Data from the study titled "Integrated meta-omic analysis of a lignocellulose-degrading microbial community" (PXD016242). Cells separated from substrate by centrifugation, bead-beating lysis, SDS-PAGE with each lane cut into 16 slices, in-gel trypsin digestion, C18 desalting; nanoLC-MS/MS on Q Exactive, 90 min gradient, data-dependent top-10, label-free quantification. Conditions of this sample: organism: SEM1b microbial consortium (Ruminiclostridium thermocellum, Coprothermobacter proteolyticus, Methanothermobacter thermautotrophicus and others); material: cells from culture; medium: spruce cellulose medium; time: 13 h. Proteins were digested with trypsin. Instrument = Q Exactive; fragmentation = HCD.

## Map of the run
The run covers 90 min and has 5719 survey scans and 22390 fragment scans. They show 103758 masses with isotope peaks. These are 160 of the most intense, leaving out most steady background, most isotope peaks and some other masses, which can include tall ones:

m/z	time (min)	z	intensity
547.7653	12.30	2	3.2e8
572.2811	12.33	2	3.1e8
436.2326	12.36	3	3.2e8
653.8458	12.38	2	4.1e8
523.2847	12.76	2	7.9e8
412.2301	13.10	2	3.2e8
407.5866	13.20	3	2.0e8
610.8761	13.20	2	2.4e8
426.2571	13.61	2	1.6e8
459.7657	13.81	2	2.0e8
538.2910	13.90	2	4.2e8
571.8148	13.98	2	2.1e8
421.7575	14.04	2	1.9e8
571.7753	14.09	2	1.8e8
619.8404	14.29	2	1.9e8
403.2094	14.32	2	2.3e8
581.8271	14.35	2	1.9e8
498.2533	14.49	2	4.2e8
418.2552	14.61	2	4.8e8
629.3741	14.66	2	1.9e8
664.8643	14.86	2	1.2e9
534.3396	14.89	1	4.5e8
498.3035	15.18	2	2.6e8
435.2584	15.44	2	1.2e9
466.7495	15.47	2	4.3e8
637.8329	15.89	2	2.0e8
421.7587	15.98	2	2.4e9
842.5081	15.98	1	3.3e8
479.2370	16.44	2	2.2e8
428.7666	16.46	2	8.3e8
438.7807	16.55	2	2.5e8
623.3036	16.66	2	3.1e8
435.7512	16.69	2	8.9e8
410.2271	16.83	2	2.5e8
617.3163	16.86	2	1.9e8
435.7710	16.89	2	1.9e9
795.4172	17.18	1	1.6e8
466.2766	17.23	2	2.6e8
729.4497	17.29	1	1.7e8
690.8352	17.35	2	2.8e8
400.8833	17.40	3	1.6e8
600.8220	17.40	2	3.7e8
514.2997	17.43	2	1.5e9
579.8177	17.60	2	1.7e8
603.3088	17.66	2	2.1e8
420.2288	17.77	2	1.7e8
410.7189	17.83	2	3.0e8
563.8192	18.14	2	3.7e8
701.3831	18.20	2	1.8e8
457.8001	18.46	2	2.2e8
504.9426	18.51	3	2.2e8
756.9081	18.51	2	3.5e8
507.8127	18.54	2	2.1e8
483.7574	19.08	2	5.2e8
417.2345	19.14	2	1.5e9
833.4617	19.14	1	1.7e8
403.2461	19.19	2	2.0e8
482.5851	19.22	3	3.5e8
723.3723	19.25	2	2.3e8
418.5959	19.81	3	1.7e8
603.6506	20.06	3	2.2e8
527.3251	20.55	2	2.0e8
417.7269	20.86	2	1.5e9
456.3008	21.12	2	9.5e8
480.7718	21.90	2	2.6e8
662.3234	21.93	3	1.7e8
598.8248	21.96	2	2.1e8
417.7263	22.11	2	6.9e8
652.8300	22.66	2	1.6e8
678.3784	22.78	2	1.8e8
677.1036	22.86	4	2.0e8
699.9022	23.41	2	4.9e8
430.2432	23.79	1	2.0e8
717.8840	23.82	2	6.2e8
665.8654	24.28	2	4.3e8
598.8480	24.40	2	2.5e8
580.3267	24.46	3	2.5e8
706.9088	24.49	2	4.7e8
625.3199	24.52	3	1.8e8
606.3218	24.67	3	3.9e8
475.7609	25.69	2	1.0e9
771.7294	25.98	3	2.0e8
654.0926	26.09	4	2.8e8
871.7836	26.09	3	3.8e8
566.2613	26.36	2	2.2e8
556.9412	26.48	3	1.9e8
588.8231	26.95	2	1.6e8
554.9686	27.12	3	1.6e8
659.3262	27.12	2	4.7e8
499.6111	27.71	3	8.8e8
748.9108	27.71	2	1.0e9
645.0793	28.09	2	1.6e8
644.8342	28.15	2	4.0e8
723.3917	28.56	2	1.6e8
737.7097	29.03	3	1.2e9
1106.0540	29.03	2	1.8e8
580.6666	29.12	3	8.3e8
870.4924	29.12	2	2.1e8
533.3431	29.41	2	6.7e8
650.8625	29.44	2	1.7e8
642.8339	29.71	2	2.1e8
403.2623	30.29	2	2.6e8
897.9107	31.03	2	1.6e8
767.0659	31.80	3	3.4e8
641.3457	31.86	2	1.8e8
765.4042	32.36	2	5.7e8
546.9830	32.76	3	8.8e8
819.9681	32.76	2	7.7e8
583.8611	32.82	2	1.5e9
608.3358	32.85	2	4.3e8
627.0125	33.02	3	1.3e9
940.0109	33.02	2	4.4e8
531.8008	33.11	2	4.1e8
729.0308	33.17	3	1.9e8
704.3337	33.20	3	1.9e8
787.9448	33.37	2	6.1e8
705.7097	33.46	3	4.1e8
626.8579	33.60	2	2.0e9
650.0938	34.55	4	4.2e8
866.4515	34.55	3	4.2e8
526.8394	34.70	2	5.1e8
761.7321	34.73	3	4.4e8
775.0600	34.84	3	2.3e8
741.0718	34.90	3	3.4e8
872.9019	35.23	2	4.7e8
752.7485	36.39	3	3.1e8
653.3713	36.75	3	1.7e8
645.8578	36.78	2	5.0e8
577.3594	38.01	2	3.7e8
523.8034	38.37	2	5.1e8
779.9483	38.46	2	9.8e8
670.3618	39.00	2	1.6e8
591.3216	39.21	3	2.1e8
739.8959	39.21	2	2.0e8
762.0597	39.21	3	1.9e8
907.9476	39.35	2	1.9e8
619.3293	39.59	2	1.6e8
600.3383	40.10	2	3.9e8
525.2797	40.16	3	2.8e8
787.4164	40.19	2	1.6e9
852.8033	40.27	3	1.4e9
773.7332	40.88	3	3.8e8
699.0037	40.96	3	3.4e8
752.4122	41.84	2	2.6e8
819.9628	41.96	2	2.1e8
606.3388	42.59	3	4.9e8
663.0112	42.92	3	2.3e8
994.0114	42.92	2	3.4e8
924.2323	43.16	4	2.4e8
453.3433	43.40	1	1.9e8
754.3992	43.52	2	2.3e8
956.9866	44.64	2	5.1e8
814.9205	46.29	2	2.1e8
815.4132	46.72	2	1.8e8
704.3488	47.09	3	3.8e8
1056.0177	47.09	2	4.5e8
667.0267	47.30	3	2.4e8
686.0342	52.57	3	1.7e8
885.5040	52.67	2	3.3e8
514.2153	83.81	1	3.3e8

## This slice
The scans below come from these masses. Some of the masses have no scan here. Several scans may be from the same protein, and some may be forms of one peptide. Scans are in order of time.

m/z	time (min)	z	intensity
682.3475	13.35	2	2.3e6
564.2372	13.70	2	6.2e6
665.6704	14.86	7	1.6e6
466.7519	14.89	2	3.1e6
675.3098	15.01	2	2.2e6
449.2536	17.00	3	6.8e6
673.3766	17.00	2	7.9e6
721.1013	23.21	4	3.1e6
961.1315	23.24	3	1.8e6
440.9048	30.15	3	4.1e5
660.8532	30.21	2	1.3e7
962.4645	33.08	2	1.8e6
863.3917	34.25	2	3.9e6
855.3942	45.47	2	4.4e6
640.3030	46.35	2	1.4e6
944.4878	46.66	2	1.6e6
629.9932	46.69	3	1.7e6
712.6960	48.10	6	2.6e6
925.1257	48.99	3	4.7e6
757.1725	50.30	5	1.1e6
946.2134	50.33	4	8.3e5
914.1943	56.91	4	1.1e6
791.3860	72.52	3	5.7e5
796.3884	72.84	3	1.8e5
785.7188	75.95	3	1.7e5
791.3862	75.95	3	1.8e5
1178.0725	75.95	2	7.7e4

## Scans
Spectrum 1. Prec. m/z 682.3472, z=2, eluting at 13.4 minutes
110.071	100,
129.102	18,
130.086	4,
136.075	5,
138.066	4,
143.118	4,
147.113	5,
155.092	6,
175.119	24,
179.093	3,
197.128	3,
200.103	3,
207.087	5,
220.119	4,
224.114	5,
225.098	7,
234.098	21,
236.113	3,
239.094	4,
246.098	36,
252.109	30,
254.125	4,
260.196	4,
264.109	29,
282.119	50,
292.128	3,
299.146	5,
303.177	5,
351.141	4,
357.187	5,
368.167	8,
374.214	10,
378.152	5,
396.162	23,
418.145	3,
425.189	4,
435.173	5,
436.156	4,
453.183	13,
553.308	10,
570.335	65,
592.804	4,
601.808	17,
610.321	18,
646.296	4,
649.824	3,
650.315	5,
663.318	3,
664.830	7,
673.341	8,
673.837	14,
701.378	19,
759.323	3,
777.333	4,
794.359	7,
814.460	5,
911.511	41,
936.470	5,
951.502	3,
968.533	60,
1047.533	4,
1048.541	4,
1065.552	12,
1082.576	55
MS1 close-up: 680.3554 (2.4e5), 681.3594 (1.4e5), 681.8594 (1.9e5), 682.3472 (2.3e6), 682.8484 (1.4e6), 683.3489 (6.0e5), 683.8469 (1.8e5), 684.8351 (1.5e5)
Annotated peaks: 175.119 y1 +R; 303.177 y2 +Q; 374.214 y3 +A; 570.335 y5 +PV; 701.378 y6 +M; 814.460 y7 +L; 911.511 y8 +P; 968.533 y9 +G; 1082.576 y10 +N; 610.321 y11 2+ +H; 282.119 b3 +GSH; 396.162 b4 +N; 453.183 b5 +G; 663.318 b7 +PL; 794.359 b8 +M; 357.187 y3-NH3; 553.308 y5-NH3; 951.502 y9-NH3; 1065.552 y10-NH3; 601.808 y11-NH3 2+; 264.109 b3-H2O; 378.152 b4-H2O; 435.173 b5-H2O; 436.156 b5-NH3; 646.296 b7-NH3; 777.333 b8-NH3; 254.125 a3; 368.167 a4; 425.189 a5; 673.341 precursor-H2O 2+; 673.837 precursor-NH3 2+; 197.128 PV internal; 200.103 AQ internal; 207.087 SH-H2O internal; 224.114 HN-CO internal; 225.098 SH internal; 252.109 HN internal; 110.071 imm. H
Top candidate: GSHNGPLMPVAQR
Confidence in the match: high, 99%

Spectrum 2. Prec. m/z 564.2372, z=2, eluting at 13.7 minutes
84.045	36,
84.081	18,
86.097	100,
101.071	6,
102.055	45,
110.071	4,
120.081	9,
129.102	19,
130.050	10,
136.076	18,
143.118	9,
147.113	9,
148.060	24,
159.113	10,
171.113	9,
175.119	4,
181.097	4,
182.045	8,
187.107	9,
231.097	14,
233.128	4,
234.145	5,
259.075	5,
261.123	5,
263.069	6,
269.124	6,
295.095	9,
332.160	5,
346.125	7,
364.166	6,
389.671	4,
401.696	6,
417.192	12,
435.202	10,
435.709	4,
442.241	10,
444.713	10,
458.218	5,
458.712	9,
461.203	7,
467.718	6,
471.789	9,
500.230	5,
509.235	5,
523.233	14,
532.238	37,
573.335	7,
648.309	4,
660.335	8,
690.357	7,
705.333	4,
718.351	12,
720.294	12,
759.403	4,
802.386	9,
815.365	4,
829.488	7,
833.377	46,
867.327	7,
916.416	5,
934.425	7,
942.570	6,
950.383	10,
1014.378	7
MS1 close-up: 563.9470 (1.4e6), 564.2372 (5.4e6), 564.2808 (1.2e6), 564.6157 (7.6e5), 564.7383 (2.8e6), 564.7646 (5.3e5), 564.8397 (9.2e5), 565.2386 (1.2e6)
Annotated peaks: 148.060 y1 +E; 295.095 y2 +M(ox); 1014.378 y8; 171.113 b2 +LG; 442.241 b4 +DR; 718.351 b6 +FE; 833.377 b7 +D; 417.192 b7 2+; 130.050 y1-H2O; 231.097 y2-CH4SO; 346.125 y3-CH4SO; 950.383 y8-CH4SO; 815.365 b7-H2O; 916.416 b8-CH4SO; 143.118 a2; 690.357 a6; 532.238 precursor-CH4SO 2+; 84.045 imm. E-H2O; 86.097 imm. L/I; 102.055 imm. E; 120.081 imm. F
Top candidate: LGDRFEDM(ox)E
Confidence in the match: high, 99%

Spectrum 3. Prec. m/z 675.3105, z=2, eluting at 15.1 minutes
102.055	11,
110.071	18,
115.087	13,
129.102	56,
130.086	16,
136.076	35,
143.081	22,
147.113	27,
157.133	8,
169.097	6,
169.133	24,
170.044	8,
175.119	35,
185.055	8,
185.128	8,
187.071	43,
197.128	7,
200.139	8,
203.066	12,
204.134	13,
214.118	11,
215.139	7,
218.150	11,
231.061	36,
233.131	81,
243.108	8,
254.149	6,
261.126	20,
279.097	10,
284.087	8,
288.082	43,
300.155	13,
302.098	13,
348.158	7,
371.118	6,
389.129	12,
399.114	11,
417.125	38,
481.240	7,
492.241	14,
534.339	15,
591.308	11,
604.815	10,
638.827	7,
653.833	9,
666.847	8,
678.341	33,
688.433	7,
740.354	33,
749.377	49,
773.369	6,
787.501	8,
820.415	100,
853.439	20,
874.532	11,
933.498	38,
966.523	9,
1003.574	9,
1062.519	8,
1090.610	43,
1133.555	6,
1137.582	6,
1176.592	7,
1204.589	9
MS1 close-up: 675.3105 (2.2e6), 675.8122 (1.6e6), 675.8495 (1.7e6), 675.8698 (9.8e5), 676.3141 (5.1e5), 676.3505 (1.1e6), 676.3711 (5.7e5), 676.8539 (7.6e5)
Annotated peaks: 175.119 y1 +R; 492.241 y4 +STE; 591.308 y5 +V; 678.341 y6 +S; 749.377 y7 +A; 820.415 y8 +A; 933.498 y9 +I; 231.061 b2 +DD; 288.082 b3 +G; 417.125 b4 +E; 399.114 b4-H2O; 203.066 a2; 389.129 a4; 284.087 DGE-H2O internal; 300.155 GEI internal; 302.098 DGE internal; 102.055 imm. E
Top candidate: DDGEIAASVSTER
Confidence in the match: high, 99%
Apparently also in the isolation window: M(ox)ISESVVNSLKK/2 at m/z 675.87, with 147.113 y1; 261.126 b2; 348.158 b3; 688.433 y6; 787.501 y7; 874.532 y8; 1003.574 y9; 1090.610 y10

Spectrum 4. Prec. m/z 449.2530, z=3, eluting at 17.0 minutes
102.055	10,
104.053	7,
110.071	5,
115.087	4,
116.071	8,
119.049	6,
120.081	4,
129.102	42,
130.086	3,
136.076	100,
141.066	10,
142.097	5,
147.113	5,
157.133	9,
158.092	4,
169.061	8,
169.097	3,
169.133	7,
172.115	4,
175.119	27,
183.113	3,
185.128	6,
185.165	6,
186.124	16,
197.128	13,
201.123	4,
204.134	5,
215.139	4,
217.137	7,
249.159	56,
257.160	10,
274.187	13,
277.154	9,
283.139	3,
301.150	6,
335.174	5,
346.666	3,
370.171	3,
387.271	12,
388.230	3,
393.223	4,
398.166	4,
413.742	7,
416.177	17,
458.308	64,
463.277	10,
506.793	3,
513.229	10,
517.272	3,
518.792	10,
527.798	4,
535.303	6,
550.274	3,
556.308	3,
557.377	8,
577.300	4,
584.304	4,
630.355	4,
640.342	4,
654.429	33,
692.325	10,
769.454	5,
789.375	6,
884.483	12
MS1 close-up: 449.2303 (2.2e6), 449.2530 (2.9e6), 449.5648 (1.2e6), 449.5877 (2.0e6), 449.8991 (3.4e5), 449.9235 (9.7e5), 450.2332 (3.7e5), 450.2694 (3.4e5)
Annotated peaks: 175.119 y1 +R; 274.187 y2 +V; 387.271 y3 +I; 458.308 y4 +A; 557.377 y5 +V; 654.429 y6 +P; 769.454 y7 +D; 884.483 y8 +D; 506.793 y9 2+ +K; 535.303 y10 2+ +G; 277.154 b2 +YI; 577.300 b5 +GKD; 692.325 b6 +D; 346.666 b6 2+; 789.375 b7 +P; 158.092 y1-NH3; 257.160 y2-NH3; 249.159 a2; 157.133 AI-CO internal; 169.133 PV-CO internal; 185.128 AI internal; 186.124 GK internal; 197.128 PV internal; 301.150 GKD internal; 416.177 GKDD internal; 136.076 imm. Y
Top candidate: YIGKDDPVAIVR
Confidence in the match: high, 99%

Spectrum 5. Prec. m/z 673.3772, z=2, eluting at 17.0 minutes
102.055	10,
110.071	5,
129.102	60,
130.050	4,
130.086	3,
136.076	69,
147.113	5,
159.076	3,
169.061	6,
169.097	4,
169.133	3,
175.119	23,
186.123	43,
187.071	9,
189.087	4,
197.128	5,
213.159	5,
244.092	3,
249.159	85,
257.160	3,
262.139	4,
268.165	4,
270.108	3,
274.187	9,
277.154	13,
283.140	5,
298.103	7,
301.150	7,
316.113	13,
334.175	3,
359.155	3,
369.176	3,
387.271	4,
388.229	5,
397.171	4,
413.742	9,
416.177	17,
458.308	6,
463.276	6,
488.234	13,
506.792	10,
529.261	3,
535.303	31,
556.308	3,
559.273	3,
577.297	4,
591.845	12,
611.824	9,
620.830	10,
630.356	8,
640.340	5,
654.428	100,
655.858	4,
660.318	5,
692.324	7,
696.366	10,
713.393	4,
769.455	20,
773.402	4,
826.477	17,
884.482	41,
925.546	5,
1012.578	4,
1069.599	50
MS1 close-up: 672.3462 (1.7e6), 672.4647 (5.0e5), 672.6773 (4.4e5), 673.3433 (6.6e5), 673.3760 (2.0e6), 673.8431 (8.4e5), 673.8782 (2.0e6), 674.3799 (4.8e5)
The same neutral mass as scan 4, in a different charge state and at about the same time. Recurring here: scan 4's y2, y3, y4, y6, y7, y8, y9 2+ and y10 2+.
Annotated peaks: 175.119 y1 +R; 274.187 y2 +V; 387.271 y3 +I; 458.308 y4 +A; 654.428 y6 +PV; 769.455 y7 +D; 884.482 y8 +D; 1012.578 y9 +K; 506.792 y9 2+; 1069.599 y10 +G; 535.303 y10 2+; 591.845 y11 2+ +I; 277.154 b2 +YI; 334.175 b3 +G; 577.297 b5 +KD; 692.324 b6 +D; 257.160 y2-NH3; 249.159 a2; 169.133 PV-CO internal; 186.123 GK internal; 197.128 PV internal; 213.159 IV internal; 268.165 PVA internal; 301.150 GKD internal; 359.155 KDD internal; 416.177 GKDD internal; 136.076 imm. Y
Top candidate: YIGKDDPVAIVR
Confidence in the match: high, 99%

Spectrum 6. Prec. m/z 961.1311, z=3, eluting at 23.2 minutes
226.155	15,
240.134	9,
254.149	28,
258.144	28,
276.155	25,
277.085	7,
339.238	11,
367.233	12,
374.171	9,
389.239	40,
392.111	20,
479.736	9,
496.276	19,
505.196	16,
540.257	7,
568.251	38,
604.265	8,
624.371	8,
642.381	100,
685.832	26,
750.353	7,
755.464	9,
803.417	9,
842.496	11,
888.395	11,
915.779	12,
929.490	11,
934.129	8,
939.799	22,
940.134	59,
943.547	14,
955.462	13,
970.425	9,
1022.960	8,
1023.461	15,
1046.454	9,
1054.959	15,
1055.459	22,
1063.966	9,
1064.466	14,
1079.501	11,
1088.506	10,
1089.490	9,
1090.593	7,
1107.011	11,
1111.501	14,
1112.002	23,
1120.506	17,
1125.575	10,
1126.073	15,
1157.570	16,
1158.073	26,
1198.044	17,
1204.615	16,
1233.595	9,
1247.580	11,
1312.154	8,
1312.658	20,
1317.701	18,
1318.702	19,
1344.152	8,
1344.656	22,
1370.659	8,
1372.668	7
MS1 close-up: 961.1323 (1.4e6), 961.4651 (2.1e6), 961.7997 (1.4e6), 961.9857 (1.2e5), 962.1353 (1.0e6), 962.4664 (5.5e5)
Annotated peaks: 276.155 y2 +EK; 389.239 y3 +L; 642.381 y6 +PGV; 755.464 y7 +L; 842.496 y8 +S; 943.547 y9 +T; 1157.570 y20 2+; 1344.152 y23 2+ +PFE; 1372.668 y24 2+ +G; 568.251 b5; 479.736 b8 2+ +PHR; 1370.659 b12; 685.832 b12 2+; 750.353 b13 2+ +E; 888.395 b15 2+ +M(ox)E; 1063.966 b18 2+ +YTS; 1120.506 b19 2+ +L; 258.144 y2-H2O; 624.371 y6-H2O; 1125.575 y20-CH4SO 2+; 1312.154 y23-CH4SO 2+; 1054.959 b18-H2O 2+; 1055.459 b18-NH3 2+; 1111.501 b19-H2O 2+; 1112.002 b19-NH3 2+; 540.257 a5; 939.799 precursor-CH4SO 3+; 955.462 precursor-NH3 3+; 254.149 PGV internal; 277.085 EM(ox) internal; 367.233 LPGV internal; 374.171 PFE internal; 392.111 DEM(ox) internal; 496.276 PGVLE internal; 940.134 precursor-CH4SO 3+ 13C; 1064.466 b18 2+ 13C; 1126.073 y20-CH4SO 2+ 13C; 1158.073 y20 2+ 13C; 1312.658 y23-CH4SO 2+ 13C; 1344.656 y23 2+ 13C
Top candidate: HGPFEPHRLPSDEM(ox)EYTSLPGVLEK
Confidence in the match: high, 99%

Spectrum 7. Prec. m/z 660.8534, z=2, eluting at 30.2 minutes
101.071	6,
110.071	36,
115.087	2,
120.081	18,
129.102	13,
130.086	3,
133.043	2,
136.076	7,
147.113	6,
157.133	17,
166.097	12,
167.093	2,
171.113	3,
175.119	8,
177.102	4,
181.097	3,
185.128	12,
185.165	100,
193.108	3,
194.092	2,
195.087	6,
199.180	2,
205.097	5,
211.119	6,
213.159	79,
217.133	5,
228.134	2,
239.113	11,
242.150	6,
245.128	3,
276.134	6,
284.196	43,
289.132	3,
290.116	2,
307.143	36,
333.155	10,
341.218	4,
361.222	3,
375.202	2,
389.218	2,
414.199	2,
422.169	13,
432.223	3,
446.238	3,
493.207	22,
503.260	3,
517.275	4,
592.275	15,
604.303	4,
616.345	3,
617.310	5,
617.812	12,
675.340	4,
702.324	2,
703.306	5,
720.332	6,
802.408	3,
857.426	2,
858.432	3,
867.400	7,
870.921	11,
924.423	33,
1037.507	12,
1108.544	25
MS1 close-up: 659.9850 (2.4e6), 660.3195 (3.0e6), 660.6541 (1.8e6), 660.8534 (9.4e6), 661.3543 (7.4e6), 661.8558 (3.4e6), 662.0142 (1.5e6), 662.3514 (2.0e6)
Annotated peaks: 147.113 y1 +K; 307.143 y2 +C(cam); 422.169 y3 +D; 493.207 y4 +A; 592.275 y5 +V; 720.332 y6 +Q; 867.400 y7 +F; 924.423 y8 +G; 1037.507 y9 +L; 1108.544 y10 +A; 213.159 b2 +VI; 284.196 b3 +A; 129.102 y1-H2O; 130.086 y1-NH3; 289.132 y2-H2O; 290.116 y2-NH3; 702.324 y6-H2O; 703.306 y6-NH3; 185.165 a2; 157.133 IA-CO internal; 171.113 LG internal; 177.102 GF-CO internal; 185.128 IA internal; 205.097 GF internal; 228.134 QV internal; 242.150 ALG internal; 276.134 FQ internal; 333.155 GFQ internal; 375.202 FQV internal; 389.218 ALGF internal; 414.199 QVAD internal; 432.223 GFQV internal; 446.238 LGFQ internal; 101.071 imm. Q; 120.081 imm. F; 133.043 imm. C(cam)
Top candidate: VIALGFQVADC(cam)K
Confidence in the match: high, 99%

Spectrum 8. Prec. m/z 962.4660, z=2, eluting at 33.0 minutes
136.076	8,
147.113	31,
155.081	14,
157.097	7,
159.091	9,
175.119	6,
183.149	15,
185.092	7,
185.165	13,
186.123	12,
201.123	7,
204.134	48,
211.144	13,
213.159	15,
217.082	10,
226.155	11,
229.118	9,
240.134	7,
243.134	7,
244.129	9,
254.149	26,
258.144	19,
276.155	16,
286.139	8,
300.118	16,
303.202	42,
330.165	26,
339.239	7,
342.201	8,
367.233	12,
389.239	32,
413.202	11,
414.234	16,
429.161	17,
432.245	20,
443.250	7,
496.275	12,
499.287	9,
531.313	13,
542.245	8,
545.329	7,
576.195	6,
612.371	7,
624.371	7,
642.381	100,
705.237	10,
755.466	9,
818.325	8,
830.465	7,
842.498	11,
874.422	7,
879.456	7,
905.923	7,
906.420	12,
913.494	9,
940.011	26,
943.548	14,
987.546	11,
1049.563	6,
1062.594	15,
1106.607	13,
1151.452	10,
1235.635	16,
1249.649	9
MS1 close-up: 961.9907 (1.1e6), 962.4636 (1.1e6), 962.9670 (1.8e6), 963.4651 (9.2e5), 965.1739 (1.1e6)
Relative to scan 6, the neutral mass is about 957.45 Da lighter. Shared peaks include that scan's y2, y3, y6, y7, y8 and y9. Shifted by that mass: scan 6's b12 to 413.202 (b4 here).
Annotated peaks: 147.113 y1 +K; 276.155 y2 +E; 389.239 y3 +L; 545.329 y5 +GV; 642.381 y6 +P; 755.466 y7 +L; 842.498 y8 +S; 943.548 y9 +T; 1106.607 y10 +Y; 905.923 y16 2+; 211.144 b2 +LP; 413.202 b4 +SD; 542.245 b5 +E; 818.325 b7 +M(ox)E; 258.144 y2-H2O; 624.371 y6-H2O; 1151.452 b10-H2O; 183.149 a2; 254.149 PGV internal; 300.118 PSD internal; 342.201 VLE internal; 367.233 LPGV internal; 429.161 PSDE internal; 496.275 PGVLE internal; 576.195 PSDEM(ox) internal; 705.237 PSDEM(ox)E internal; 136.076 imm. Y; 906.420 y16 2+ 13C
Top candidate: LPSDEM(ox)EYTSLPGVLEK
Confidence in the match: high, 99%

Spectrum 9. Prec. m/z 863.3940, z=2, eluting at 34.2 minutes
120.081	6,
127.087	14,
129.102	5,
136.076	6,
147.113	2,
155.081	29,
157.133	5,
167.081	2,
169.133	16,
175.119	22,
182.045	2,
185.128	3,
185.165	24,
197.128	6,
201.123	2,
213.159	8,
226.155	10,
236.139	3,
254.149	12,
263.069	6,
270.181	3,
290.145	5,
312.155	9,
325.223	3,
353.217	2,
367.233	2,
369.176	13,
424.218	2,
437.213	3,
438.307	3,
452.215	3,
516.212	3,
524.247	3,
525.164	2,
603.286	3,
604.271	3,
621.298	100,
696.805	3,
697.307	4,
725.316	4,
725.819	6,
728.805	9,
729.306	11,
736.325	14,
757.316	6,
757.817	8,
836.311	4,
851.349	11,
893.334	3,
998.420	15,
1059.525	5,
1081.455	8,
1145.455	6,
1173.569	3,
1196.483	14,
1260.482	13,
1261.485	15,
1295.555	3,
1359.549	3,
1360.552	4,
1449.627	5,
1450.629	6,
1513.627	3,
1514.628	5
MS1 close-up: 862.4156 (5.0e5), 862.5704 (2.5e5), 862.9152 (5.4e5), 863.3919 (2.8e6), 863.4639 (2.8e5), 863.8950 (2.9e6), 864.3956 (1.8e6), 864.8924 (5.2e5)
Annotated peaks: 175.119 y1 +R; 290.145 y2 +D; 437.213 y3 +F; 524.247 y4 +S; 621.298 y5 +P; 736.325 y6 +D; 851.349 y7 +D; 998.420 y8 +F; 1145.455 y9 +M(ox); 1260.482 y10 +D; 1359.549 y11 +V; 728.805 y12 2+ +P; 1513.627 y13 +G; 757.316 y13 2+; 213.159 b2 +LV; 270.181 b3 +G; 367.233 b4 +P; 603.286 y5-H2O; 604.271 y5-NH3; 1081.455 y9-CH4SO; 1196.483 y10-CH4SO; 1295.555 y11-CH4SO; 696.805 y12-CH4SO 2+; 1449.627 y13-CH4SO; 725.316 y13-CH4SO 2+; 185.165 a2; 127.087 GP-CO internal; 155.081 GP internal; 169.133 PV-CO internal; 197.128 PV internal; 254.149 VGP internal; 263.069 DM(ox) internal; 312.155 PVD internal; 353.217 VGPV internal; 369.176 GPVD internal; 525.164 DM(ox)FD internal; 120.081 imm. F; 697.307 y12-CH4SO 2+ 13C; 725.819 y13-CH4SO 2+ 13C; 729.306 y12 2+ 13C; 757.817 y13 2+ 13C; 1261.485 y10 13C; 1360.552 y11 13C; 1450.629 y13-CH4SO 13C; 1514.628 y13 13C
Top candidate: LVGPVDM(ox)FDDPSFDR
Confidence in the match: high, 99%

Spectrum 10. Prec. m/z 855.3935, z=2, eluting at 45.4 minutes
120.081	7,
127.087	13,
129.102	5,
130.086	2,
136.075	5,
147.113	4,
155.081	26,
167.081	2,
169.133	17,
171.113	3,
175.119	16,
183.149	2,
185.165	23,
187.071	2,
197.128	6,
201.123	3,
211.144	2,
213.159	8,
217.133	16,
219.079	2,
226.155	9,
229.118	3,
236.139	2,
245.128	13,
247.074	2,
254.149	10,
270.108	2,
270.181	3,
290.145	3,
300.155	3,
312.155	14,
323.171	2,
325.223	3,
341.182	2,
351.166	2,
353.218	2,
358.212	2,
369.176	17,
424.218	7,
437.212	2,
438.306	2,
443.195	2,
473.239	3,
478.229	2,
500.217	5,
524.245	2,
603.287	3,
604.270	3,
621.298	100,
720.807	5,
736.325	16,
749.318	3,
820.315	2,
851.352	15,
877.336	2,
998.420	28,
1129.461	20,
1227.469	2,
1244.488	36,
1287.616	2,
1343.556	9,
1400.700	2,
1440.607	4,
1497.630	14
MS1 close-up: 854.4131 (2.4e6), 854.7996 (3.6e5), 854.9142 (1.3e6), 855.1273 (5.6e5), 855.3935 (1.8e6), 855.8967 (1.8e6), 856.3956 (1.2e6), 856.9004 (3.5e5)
Relative to scan 9, this peptide measures about 16.00 Da lighter. Shared peaks include scan 9's y1, y2, y3, y4, y5, y6, y7 and y8. Moved by the same mass, divided by the ion's charge: scan 9's y9 to 1129.461, y10 to 1244.488, y11 to 1343.556, y12 2+ to 720.807, y13 to 1497.630.
Annotated peaks: 175.119 y1 +R; 290.145 y2 +D; 437.212 y3 +F; 524.245 y4 +S; 621.298 y5 +P; 736.325 y6 +D; 851.352 y7 +D; 998.420 y8 +F; 1129.461 y9 +M; 1244.488 y10 +D; 1343.556 y11 +V; 1440.607 y12 +P; 720.807 y12 2+; 1497.630 y13 +G; 749.318 y13 2+; 213.159 b2 +LV; 270.181 b3 +G; 603.287 y5-H2O; 604.270 y5-NH3; 1227.469 y10-NH3; 185.165 a2; 127.087 GP-CO internal; 155.081 GP internal; 169.133 PV-CO internal; 197.128 PV internal; 219.079 DM-CO internal; 247.074 DM internal; 254.149 VGP internal; 312.155 PVD internal; 353.218 VGPV internal; 369.176 GPVD internal; 443.195 PVDM internal; 120.081 imm. F
Top candidate: LVGPVDMFDDPSFDR
Confidence in the match: high, 99%

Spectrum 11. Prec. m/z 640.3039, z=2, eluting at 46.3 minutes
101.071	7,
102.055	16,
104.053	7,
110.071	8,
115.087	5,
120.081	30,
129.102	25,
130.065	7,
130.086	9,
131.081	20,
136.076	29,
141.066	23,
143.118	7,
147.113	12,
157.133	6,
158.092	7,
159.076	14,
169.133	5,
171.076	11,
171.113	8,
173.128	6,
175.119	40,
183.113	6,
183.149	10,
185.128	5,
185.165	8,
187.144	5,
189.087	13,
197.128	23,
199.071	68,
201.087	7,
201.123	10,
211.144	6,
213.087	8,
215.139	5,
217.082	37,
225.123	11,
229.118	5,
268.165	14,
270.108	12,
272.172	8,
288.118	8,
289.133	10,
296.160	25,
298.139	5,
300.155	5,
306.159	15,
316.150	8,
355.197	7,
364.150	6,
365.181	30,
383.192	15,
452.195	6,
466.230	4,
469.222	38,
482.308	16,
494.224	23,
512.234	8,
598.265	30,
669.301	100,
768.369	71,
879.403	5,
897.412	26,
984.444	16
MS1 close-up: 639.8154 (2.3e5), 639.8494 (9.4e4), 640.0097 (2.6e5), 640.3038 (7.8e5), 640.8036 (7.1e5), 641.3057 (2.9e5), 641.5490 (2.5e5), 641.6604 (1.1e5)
Annotated peaks: 175.119 y1 +R; 306.159 y2 +M; 469.222 y3 +Y; 598.265 y4 +E; 669.301 y5 +A; 768.369 y6 +V; 897.412 y7 +E; 984.444 y8 +S; 225.123 b2 +(pyro)-QL; 296.160 b3 +A; 383.192 b4 +S; 512.234 b5 +E; 158.092 y1-NH3; 289.133 y2-NH3; 452.195 y3-NH3; 879.403 y7-H2O; 365.181 b4-H2O; 494.224 b5-H2O; 197.128 a2; 268.165 a3; 355.197 a4; 131.081 AS-CO internal; 141.066 AS-H2O internal; 143.118 VA-CO internal; 157.133 LA-CO internal; 159.076 AS internal; 171.113 VA internal; 185.128 LA internal; 189.087 SE-CO internal; 199.071 SE-H2O internal; 201.087 AE internal; 201.123 EV-CO internal; 217.082 SE internal; 229.118 EV internal; 270.108 ASE-H2O internal; 288.118 ASE internal; 298.139 SEV-H2O internal; 300.155 EVA internal; 316.150 SEV internal; 364.150 AEY internal; 101.071 imm. Q; 102.055 imm. E; 104.053 imm. M; 136.076 imm. Y
Top candidate: (pyro)-QLASEVAEYMR
Confidence in the match: high, 99%

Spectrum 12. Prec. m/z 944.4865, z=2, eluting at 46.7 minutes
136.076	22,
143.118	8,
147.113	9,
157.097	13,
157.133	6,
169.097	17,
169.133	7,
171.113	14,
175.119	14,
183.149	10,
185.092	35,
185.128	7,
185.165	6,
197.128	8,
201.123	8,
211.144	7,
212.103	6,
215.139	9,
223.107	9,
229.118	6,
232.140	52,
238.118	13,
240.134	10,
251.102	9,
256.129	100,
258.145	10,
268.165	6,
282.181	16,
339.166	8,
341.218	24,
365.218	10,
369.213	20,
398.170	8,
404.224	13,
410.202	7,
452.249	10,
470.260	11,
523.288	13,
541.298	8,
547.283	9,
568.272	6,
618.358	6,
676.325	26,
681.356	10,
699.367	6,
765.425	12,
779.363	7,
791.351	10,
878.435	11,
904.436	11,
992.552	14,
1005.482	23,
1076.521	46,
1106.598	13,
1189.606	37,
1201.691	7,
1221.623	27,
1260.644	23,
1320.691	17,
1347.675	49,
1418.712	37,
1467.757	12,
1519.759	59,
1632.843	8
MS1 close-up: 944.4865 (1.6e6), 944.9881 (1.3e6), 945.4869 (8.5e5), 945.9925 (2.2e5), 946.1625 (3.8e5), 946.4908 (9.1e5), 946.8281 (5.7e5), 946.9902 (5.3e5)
Annotated peaks: 175.119 y1 +R; 232.140 y2 +G; 404.224 y4 +AT; 618.358 y6 +TI; 765.425 y7 +F; 992.552 y10 +GGI; 1106.598 y11 +N; 1221.623 y12 +D; 1320.691 y13 +V; 1467.757 y14 +F; 171.113 b2 +AV; 258.145 b3 +S; 568.272 b5 +YF; 240.134 b3-H2O; 143.118 a2; 398.170 SYF internal; 136.076 imm. Y
Top candidate: AVSYFVDNGGIFTIATGR
Confidence in the match: high, 99%

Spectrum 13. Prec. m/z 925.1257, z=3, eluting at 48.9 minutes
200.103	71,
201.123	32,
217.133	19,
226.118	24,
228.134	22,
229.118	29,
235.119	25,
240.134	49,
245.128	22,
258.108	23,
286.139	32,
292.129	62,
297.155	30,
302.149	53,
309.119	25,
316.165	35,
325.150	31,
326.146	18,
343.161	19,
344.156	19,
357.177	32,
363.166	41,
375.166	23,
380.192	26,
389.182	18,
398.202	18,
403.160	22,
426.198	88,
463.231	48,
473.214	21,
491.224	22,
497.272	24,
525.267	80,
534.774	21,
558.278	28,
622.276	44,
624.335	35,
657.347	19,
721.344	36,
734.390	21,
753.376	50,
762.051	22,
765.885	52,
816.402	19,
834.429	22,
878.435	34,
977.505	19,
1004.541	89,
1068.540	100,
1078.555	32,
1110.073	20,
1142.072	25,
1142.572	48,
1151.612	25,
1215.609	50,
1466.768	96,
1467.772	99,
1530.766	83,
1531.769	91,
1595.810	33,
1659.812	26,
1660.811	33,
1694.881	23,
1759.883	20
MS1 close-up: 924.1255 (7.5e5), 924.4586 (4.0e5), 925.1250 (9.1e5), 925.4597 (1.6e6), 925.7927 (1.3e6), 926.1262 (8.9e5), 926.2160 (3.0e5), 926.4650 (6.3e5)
Annotated peaks: 622.276 y5; 721.344 y6 +V; 834.429 y7 +L; 1068.540 y9 +PH; 534.774 y9 2+; 1215.609 y10 +F; 1530.766 y13 +PFA; 765.885 y13 2+; 1659.812 y14 +E; 1142.072 y21 2+; 200.103 b2 +AQ; 344.156 b4 +SG; 491.224 b5 +F; 558.278 y5-CH4SO; 657.347 y6-CH4SO; 1004.541 y9-CH4SO; 1151.612 y10-CH4SO; 1466.768 y13-CH4SO; 1595.810 y14-CH4SO; 1694.881 y15-CH4SO; 1110.073 y21-CH4SO 2+; 326.146 b4-H2O; 473.214 b5-H2O; 463.231 a5; 240.134 PAA internal; 258.108 AGE internal; 286.139 GEV internal; 292.129 SGF internal; 297.155 PAAG internal; 302.149 GFP internal; 316.165 FPA internal; 357.177 AGEV internal; 389.182 SGFP internal; 426.198 PAAGE internal; 525.267 PAAGEV internal; 1142.572 y21 2+ 13C; 1467.772 y13-CH4SO 13C; 1531.769 y13 13C; 1660.811 y14 13C
Top candidate: AQSGFPAAGEVVEPFAFPHLVGGWM(ox)R
Confidence in the match: fairly high, 90%

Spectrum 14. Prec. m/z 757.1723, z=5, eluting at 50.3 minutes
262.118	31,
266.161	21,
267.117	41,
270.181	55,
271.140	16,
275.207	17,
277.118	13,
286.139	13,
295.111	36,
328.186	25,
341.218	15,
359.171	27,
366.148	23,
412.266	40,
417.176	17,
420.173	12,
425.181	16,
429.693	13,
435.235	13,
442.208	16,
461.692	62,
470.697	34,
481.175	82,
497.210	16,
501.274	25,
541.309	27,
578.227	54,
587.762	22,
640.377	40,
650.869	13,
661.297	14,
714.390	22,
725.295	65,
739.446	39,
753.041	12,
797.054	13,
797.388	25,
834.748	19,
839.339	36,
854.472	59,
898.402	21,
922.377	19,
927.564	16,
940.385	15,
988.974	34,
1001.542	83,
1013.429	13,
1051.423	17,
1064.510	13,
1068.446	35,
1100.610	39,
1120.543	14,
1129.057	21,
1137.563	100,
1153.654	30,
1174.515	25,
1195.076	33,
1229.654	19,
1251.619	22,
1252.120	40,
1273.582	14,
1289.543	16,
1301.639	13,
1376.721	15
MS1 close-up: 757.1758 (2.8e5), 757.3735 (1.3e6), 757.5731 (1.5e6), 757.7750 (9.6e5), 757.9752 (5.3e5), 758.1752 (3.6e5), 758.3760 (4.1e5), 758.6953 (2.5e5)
Annotated peaks: 275.207 y2 +KK; 412.266 y3 +H; 541.309 y4 +E; 640.377 y5 +V; 739.446 y6 +V; 854.472 y7 +D; 1001.542 y8 +F; 501.274 y8 2+; 1100.610 y9 +V; 1229.654 y10 +E; 1376.721 y11 +F; 988.974 y16 2+; 1137.563 y19 2+ +PSL; 1195.076 y20 2+ +D; 797.054 y20 3+; 1251.619 y21 2+ +I; 834.748 y21 3+; 295.111 b2 +M(ox)F; 366.148 b3 +A; 481.175 b4 +D; 578.227 b5 +P; 725.295 b6 +F; 839.339 b7 +N; 940.385 b8 +T; 1068.446 b10 +AG; 1129.057 y19-NH3 2+; 417.176 b4-CH4SO; 661.297 b6-CH4SO; 922.377 b8-H2O; 1051.423 b10-NH3; 267.117 a2; 262.118 FN internal; 266.161 HK internal; 270.181 GLV internal; 277.118 EF internal; 328.186 VID internal; 341.218 AGLV internal; 359.171 PFN internal; 435.235 PSLH internal; 797.388 y20 3+ 13C; 1252.120 y21 2+ 13C
Top candidate: M(ox)FADPFNTAGLVIDPSLHNGYEFEVFDVVEHKK
Confidence in the match: high, 99%

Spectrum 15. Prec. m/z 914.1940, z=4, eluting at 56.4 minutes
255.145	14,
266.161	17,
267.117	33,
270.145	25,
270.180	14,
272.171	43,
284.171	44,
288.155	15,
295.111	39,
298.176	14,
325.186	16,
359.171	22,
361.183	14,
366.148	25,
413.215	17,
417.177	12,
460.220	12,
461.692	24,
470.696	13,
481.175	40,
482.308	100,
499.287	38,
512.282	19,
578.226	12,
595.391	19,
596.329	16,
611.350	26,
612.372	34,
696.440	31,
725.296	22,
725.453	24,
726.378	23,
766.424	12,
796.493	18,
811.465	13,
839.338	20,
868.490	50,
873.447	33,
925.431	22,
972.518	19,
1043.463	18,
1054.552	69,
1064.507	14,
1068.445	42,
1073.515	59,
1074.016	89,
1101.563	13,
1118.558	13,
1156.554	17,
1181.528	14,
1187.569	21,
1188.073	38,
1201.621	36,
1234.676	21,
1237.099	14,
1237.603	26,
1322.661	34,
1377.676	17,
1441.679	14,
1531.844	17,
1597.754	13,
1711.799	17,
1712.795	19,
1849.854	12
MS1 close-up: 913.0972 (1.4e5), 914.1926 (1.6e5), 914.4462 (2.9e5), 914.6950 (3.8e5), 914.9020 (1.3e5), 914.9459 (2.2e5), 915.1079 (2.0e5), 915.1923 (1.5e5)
Compared with scan 14, this peptide measures about 128.08 Da lighter. The peaks in common include scan 14's b2, b3, b4, b5, b6, b7 and b10. Moved by the same mass, divided by the ion's charge: that scan's y7 to 726.378 (y6 here), y8 to 873.447 (y7 here), y9 to 972.518 (y8 here), y10 to 1101.563 (y9 here), y19 2+ to 1073.515 (y18 2+ here).
Annotated peaks: 284.171 y2 +HK; 413.215 y3 +E; 512.282 y4 +V; 611.350 y5 +V; 726.378 y6 +D; 873.447 y7 +F; 972.518 y8 +V; 1101.563 y9 +E; 1377.676 y11 +EF; 1597.754 y13 +GY; 1711.799 y14 +N; 1073.515 y18 2+; 1187.569 y20 2+ +ID; 1237.099 y21 2+ +V; 295.111 b2 +M(ox)F; 366.148 b3 +A; 481.175 b4 +D; 578.226 b5 +P; 725.296 b6 +F; 839.338 b7 +N; 1068.445 b10 +TAG; 1181.528 b11 +L; 266.161 y2-H2O; 1064.507 y18-H2O 2+; 417.177 b4-CH4SO; 267.117 a2; 270.180 GLV internal; 298.176 PSL internal; 359.171 PFN internal; 460.220 PFNT internal; 1074.016 y18 2+ 13C; 1188.073 y20 2+ 13C; 1237.603 y21 2+ 13C; 1712.795 y14 13C
Top candidate: M(ox)FADPFNTAGLVIDPSLHNGYEFEVFDVVEHK
Confidence in the match: fairly high, 90%

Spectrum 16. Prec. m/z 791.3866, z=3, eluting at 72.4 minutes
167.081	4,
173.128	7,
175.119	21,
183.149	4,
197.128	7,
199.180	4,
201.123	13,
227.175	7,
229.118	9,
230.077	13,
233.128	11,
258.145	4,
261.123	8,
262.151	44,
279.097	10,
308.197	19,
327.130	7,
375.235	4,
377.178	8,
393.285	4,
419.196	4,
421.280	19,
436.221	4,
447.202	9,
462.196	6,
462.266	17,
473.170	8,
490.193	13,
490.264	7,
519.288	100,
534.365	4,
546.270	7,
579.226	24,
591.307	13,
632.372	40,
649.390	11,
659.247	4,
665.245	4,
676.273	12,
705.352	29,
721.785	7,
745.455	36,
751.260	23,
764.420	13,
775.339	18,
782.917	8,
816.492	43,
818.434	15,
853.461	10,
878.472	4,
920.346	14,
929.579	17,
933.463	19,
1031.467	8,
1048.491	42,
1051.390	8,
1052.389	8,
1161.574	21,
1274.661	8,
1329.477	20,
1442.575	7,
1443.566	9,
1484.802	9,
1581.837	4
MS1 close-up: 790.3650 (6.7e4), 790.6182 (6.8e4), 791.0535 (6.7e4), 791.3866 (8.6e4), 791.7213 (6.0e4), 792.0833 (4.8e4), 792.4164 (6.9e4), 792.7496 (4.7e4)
Annotated peaks: 175.119 y1 +R; 262.151 y2 +S; 375.235 y3 +I; 462.266 y4 +S; 519.288 y5 +G; 632.372 y6 +L; 745.455 y7 +L; 816.492 y8 +A; 929.579 y9 +L; 201.123 b2 +VT; 419.196 b4 +M(ox)A; 579.226 b5 +C(cam); 676.273 b6 +P; 920.346 b8 +DE; 1051.390 b9 +M; 1329.477 b11 +YD; 173.128 a2; 199.180 LL-CO internal; 227.175 LL internal; 229.118 DL internal; 258.145 LGS internal; 279.097 YD internal; 473.170 PDEM internal; 751.260 PDEMYD internal; 1052.389 b9 13C
Top candidate: VTM(ox)AC(cam)PDEMYDLLALLGSISR via the M+1 peak
Confidence in the match: high, 99%

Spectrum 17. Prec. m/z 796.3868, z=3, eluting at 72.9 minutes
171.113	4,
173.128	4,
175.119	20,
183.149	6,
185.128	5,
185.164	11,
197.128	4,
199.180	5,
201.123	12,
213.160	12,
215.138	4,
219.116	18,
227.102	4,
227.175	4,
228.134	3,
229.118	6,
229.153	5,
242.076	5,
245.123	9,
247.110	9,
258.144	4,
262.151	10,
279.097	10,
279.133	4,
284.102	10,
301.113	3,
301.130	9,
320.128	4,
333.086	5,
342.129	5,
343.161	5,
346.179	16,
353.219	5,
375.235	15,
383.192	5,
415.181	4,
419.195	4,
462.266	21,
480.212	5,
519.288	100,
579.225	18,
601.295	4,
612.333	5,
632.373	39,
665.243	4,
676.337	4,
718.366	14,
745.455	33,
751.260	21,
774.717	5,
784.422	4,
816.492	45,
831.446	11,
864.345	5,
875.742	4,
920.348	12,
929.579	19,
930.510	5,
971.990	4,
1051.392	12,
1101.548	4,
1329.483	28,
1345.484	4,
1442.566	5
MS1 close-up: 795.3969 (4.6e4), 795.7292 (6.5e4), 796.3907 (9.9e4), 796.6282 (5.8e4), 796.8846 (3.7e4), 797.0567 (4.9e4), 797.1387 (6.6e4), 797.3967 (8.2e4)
Annotated peaks: 175.119 y1 +R; 262.151 y2 +S; 375.235 y3 +I; 462.266 y4 +S; 519.288 y5 +G; 632.373 y6 +L; 745.455 y7 +L; 816.492 y8 +A; 929.579 y9 +L; 201.123 b2 +VT; 419.195 b4 +M(ox)A; 579.225 b5 +C(cam); 920.348 b8 +PDE; 1345.484 b11 +M(ox)YD; 245.123 y2-NH3; 173.128 a2; 171.113 LG internal; 185.128 LA internal; 199.180 LL-CO internal; 227.175 LL internal; 229.118 DL internal; 258.144 LGS internal; 279.097 YD internal; 320.128 TM(ox)A internal; 342.129 PDE internal
Top candidate: VTM(ox)AC(cam)PDEM(ox)YDLLALLGSISR
Confidence in the match: fairly high, 90%

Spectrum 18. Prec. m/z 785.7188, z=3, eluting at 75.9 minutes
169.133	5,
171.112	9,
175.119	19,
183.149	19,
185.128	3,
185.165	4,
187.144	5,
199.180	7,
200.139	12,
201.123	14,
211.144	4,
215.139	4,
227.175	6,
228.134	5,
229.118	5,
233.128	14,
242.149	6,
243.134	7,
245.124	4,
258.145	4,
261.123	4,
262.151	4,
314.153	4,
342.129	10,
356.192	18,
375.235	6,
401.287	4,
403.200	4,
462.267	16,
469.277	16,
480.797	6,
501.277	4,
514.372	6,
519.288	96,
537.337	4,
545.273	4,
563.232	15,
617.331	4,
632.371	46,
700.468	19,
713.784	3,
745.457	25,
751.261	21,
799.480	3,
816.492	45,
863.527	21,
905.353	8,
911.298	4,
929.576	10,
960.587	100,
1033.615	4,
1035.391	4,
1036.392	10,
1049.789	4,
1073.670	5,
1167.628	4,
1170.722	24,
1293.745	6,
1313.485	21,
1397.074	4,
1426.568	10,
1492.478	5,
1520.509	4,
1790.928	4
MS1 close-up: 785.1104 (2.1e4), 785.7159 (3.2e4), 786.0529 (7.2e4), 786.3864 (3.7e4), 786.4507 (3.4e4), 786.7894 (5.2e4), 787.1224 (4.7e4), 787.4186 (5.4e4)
Against scan 17, this peptide measures about 32.00 Da lighter. Shared peaks include that scan's y2, y3, y4, y5, y6, y7, y8 and y9. Shifted by that mass: scan 17's b11 to 1313.485.
Annotated peaks: 175.119 y1 +R; 262.151 y2 +S; 375.235 y3 +I; 462.267 y4 +S; 519.288 y5 +G; 632.371 y6 +L; 745.457 y7 +L; 816.492 y8 +A; 929.576 y9 +L; 201.123 b2 +VT; 403.200 b4 +MA; 563.232 b5 +C(cam); 1035.391 b9; 1313.485 b11 +YD; 1426.568 b12 +L; 245.124 y2-NH3; 501.277 y5-H2O; 314.153 b3-H2O; 171.112 LG internal; 185.128 LA internal; 199.180 LL-CO internal; 227.175 LL internal; 229.118 DL internal; 258.145 LGS internal; 342.129 PDE internal; 751.261 PDEMYD internal
Top candidate: VTMAC(cam)PDEMYDLLALLGSISR
Confidence in the match: high, 99%
Apparently also in the isolation window: NLQLITLEDFPIPYSVLLLR/3 at m/z 786.46, with 228.134 b2; 356.192 b3; 401.287 y3; 469.277 b4; 514.372 y4; 700.468 y6; 960.587 y8; 1073.670 y9; 1170.722 y10

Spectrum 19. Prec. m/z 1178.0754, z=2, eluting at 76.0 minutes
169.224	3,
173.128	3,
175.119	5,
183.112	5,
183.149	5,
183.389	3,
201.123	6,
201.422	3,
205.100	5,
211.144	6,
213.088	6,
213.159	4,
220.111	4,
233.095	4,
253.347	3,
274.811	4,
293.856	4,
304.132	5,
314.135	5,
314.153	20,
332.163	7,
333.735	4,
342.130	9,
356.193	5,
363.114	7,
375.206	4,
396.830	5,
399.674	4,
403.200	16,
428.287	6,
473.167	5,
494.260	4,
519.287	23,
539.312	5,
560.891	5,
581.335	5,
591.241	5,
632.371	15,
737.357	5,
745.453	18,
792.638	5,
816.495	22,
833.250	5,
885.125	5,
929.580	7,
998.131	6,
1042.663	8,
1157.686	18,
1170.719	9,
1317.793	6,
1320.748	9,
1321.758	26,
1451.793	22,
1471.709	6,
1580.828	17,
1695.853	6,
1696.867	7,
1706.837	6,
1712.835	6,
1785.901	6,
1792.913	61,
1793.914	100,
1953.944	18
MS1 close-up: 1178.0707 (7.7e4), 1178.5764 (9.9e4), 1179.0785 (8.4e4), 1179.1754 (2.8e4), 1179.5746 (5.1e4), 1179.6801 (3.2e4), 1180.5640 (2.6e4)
The same neutral mass as scan 18, in a different charge state and at about the same time. Recurring here: scan 18's b2, b4, y1, y5, y6, y7, y8 and y9.
Annotated peaks: 175.119 y1 +R; 519.287 y5; 632.371 y6 +L; 745.453 y7 +L; 816.495 y8 +A; 929.580 y9 +L; 1042.663 y10 +L; 1157.686 y11 +D; 1320.748 y12 +Y; 1451.793 y13 +M; 1580.828 y14 +E; 1695.853 y15 +D; 1792.913 y16 +P; 201.123 b2 +VT; 332.163 b3 +M; 403.200 b4 +A; 183.112 b2-H2O; 314.153 b3-H2O; 173.128 a2; 375.206 a4; 205.100 TM-CO internal; 213.088 PD internal; 233.095 TM internal; 304.132 TMA internal; 342.130 PDE internal; 363.114 MAC(cam) internal; 473.167 PDEM internal; 1696.867 y15 13C; 1793.914 y16 13C
Top candidate: VTMAC(cam)PDEMYDLLALLGSISR
Confidence in the match: high, 99%

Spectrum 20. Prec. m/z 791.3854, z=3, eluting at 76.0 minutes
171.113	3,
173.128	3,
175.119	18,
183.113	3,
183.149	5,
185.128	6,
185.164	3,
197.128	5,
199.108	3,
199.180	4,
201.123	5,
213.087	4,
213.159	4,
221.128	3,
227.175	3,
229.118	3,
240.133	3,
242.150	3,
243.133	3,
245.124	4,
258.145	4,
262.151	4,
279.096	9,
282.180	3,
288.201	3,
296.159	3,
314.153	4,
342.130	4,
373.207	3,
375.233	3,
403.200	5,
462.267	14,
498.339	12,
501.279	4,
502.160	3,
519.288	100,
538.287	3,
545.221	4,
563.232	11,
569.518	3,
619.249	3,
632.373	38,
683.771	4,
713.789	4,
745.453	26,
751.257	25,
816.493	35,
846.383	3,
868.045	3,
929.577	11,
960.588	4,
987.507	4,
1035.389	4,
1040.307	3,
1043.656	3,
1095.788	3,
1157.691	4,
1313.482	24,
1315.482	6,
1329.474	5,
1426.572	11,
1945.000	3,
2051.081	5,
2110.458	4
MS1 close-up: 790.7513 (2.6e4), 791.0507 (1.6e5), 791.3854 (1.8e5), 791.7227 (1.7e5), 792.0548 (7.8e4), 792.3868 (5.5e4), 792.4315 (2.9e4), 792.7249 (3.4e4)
Annotated peaks: 175.119 y1 +R; 262.151 y2 +S; 375.233 y3 +I; 462.267 y4 +S; 519.288 y5 +G; 632.373 y6 +L; 745.453 y7 +L; 816.493 y8 +A; 929.577 y9 +L; 1157.691 y11 +DL; 201.123 b2 +VT; 403.200 b4 +MA; 563.232 b5 +C(cam); 1329.474 b11; 245.124 y2-NH3; 501.279 y5-H2O; 183.113 b2-H2O; 314.153 b3-H2O; 545.221 b5-H2O; 173.128 a2; 171.113 LG internal; 185.128 LA internal; 199.180 LL-CO internal; 213.087 PD internal; 227.175 LL internal; 229.118 DL internal; 240.133 LGS-H2O internal; 258.145 LGS internal; 279.096 YD internal; 342.130 PDE internal; 502.160 C(cam)PDE internal
Top candidate: VTMAC(cam)PDEM(ox)YDLLALLGSISR via the M+1 peak
Confidence in the match: high, 98%

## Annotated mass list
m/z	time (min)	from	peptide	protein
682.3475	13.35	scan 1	GSHNGPLMPVAQR	fbp
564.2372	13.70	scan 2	LGDRFEDM(ox)E	fbp
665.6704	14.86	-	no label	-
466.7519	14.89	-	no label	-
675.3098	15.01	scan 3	DDGEIAASVSTER	fbp
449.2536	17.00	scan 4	YIGKDDPVAIVR	fbp
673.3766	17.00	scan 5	YIGKDDPVAIVR	fbp
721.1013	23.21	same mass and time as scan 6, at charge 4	HGPFEPHRLPSDEM(ox)EYTSLPGVLEK	fbp
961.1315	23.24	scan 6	HGPFEPHRLPSDEM(ox)EYTSLPGVLEK	fbp
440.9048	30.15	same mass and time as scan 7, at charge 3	VIALGFQVADC(cam)K	fbp
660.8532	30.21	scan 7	VIALGFQVADC(cam)K	fbp
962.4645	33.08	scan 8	LPSDEM(ox)EYTSLPGVLEK	fbp
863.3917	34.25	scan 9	LVGPVDM(ox)FDDPSFDR	fbp
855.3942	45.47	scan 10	LVGPVDMFDDPSFDR	fbp
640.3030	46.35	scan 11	(pyro)-QLASEVAEYMR	fbp
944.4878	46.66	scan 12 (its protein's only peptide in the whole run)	AVSYFVDNGGIFTIATGR	Cof-like hydrolase (A3DJZ1) (rests on one peptide)
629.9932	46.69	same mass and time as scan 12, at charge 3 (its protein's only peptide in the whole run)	AVSYFVDNGGIFTIATGR	Cof-like hydrolase (A3DJZ1) (rests on one peptide)
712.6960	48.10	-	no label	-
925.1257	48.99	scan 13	AQSGFPAAGEVVEPFAFPHLVGGWM(ox)R	fbp
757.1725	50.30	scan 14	M(ox)FADPFNTAGLVIDPSLHNGYEFEVFDVVEHKK	fbp
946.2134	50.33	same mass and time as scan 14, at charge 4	M(ox)FADPFNTAGLVIDPSLHNGYEFEVFDVVEHKK	fbp
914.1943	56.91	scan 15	M(ox)FADPFNTAGLVIDPSLHNGYEFEVFDVVEHK	fbp
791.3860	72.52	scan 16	VTM(ox)AC(cam)PDEMYDLLALLGSISR via the M+1 peak	fbp
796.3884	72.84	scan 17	VTM(ox)AC(cam)PDEM(ox)YDLLALLGSISR	fbp
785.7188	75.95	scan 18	VTMAC(cam)PDEMYDLLALLGSISR	fbp
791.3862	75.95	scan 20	VTMAC(cam)PDEM(ox)YDLLALLGSISR via the M+1 peak	fbp
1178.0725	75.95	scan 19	VTMAC(cam)PDEMYDLLALLGSISR	fbp

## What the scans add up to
- Scans 1, 2, 3, 4, 5, 6, 7, 8, 9, 10, 11, 13, 14, 15, 16, 17, 18, 19 and 20: 13 peptides of Fructose-1,6-bisphosphate aldolase/phosphatase (fbp, O27721, Methanothermobacter thermautotrophicus). These scans cover residues 145-198, 208-220, 228-278, 291-317, 320-330 and 332-365 of its 365 residues.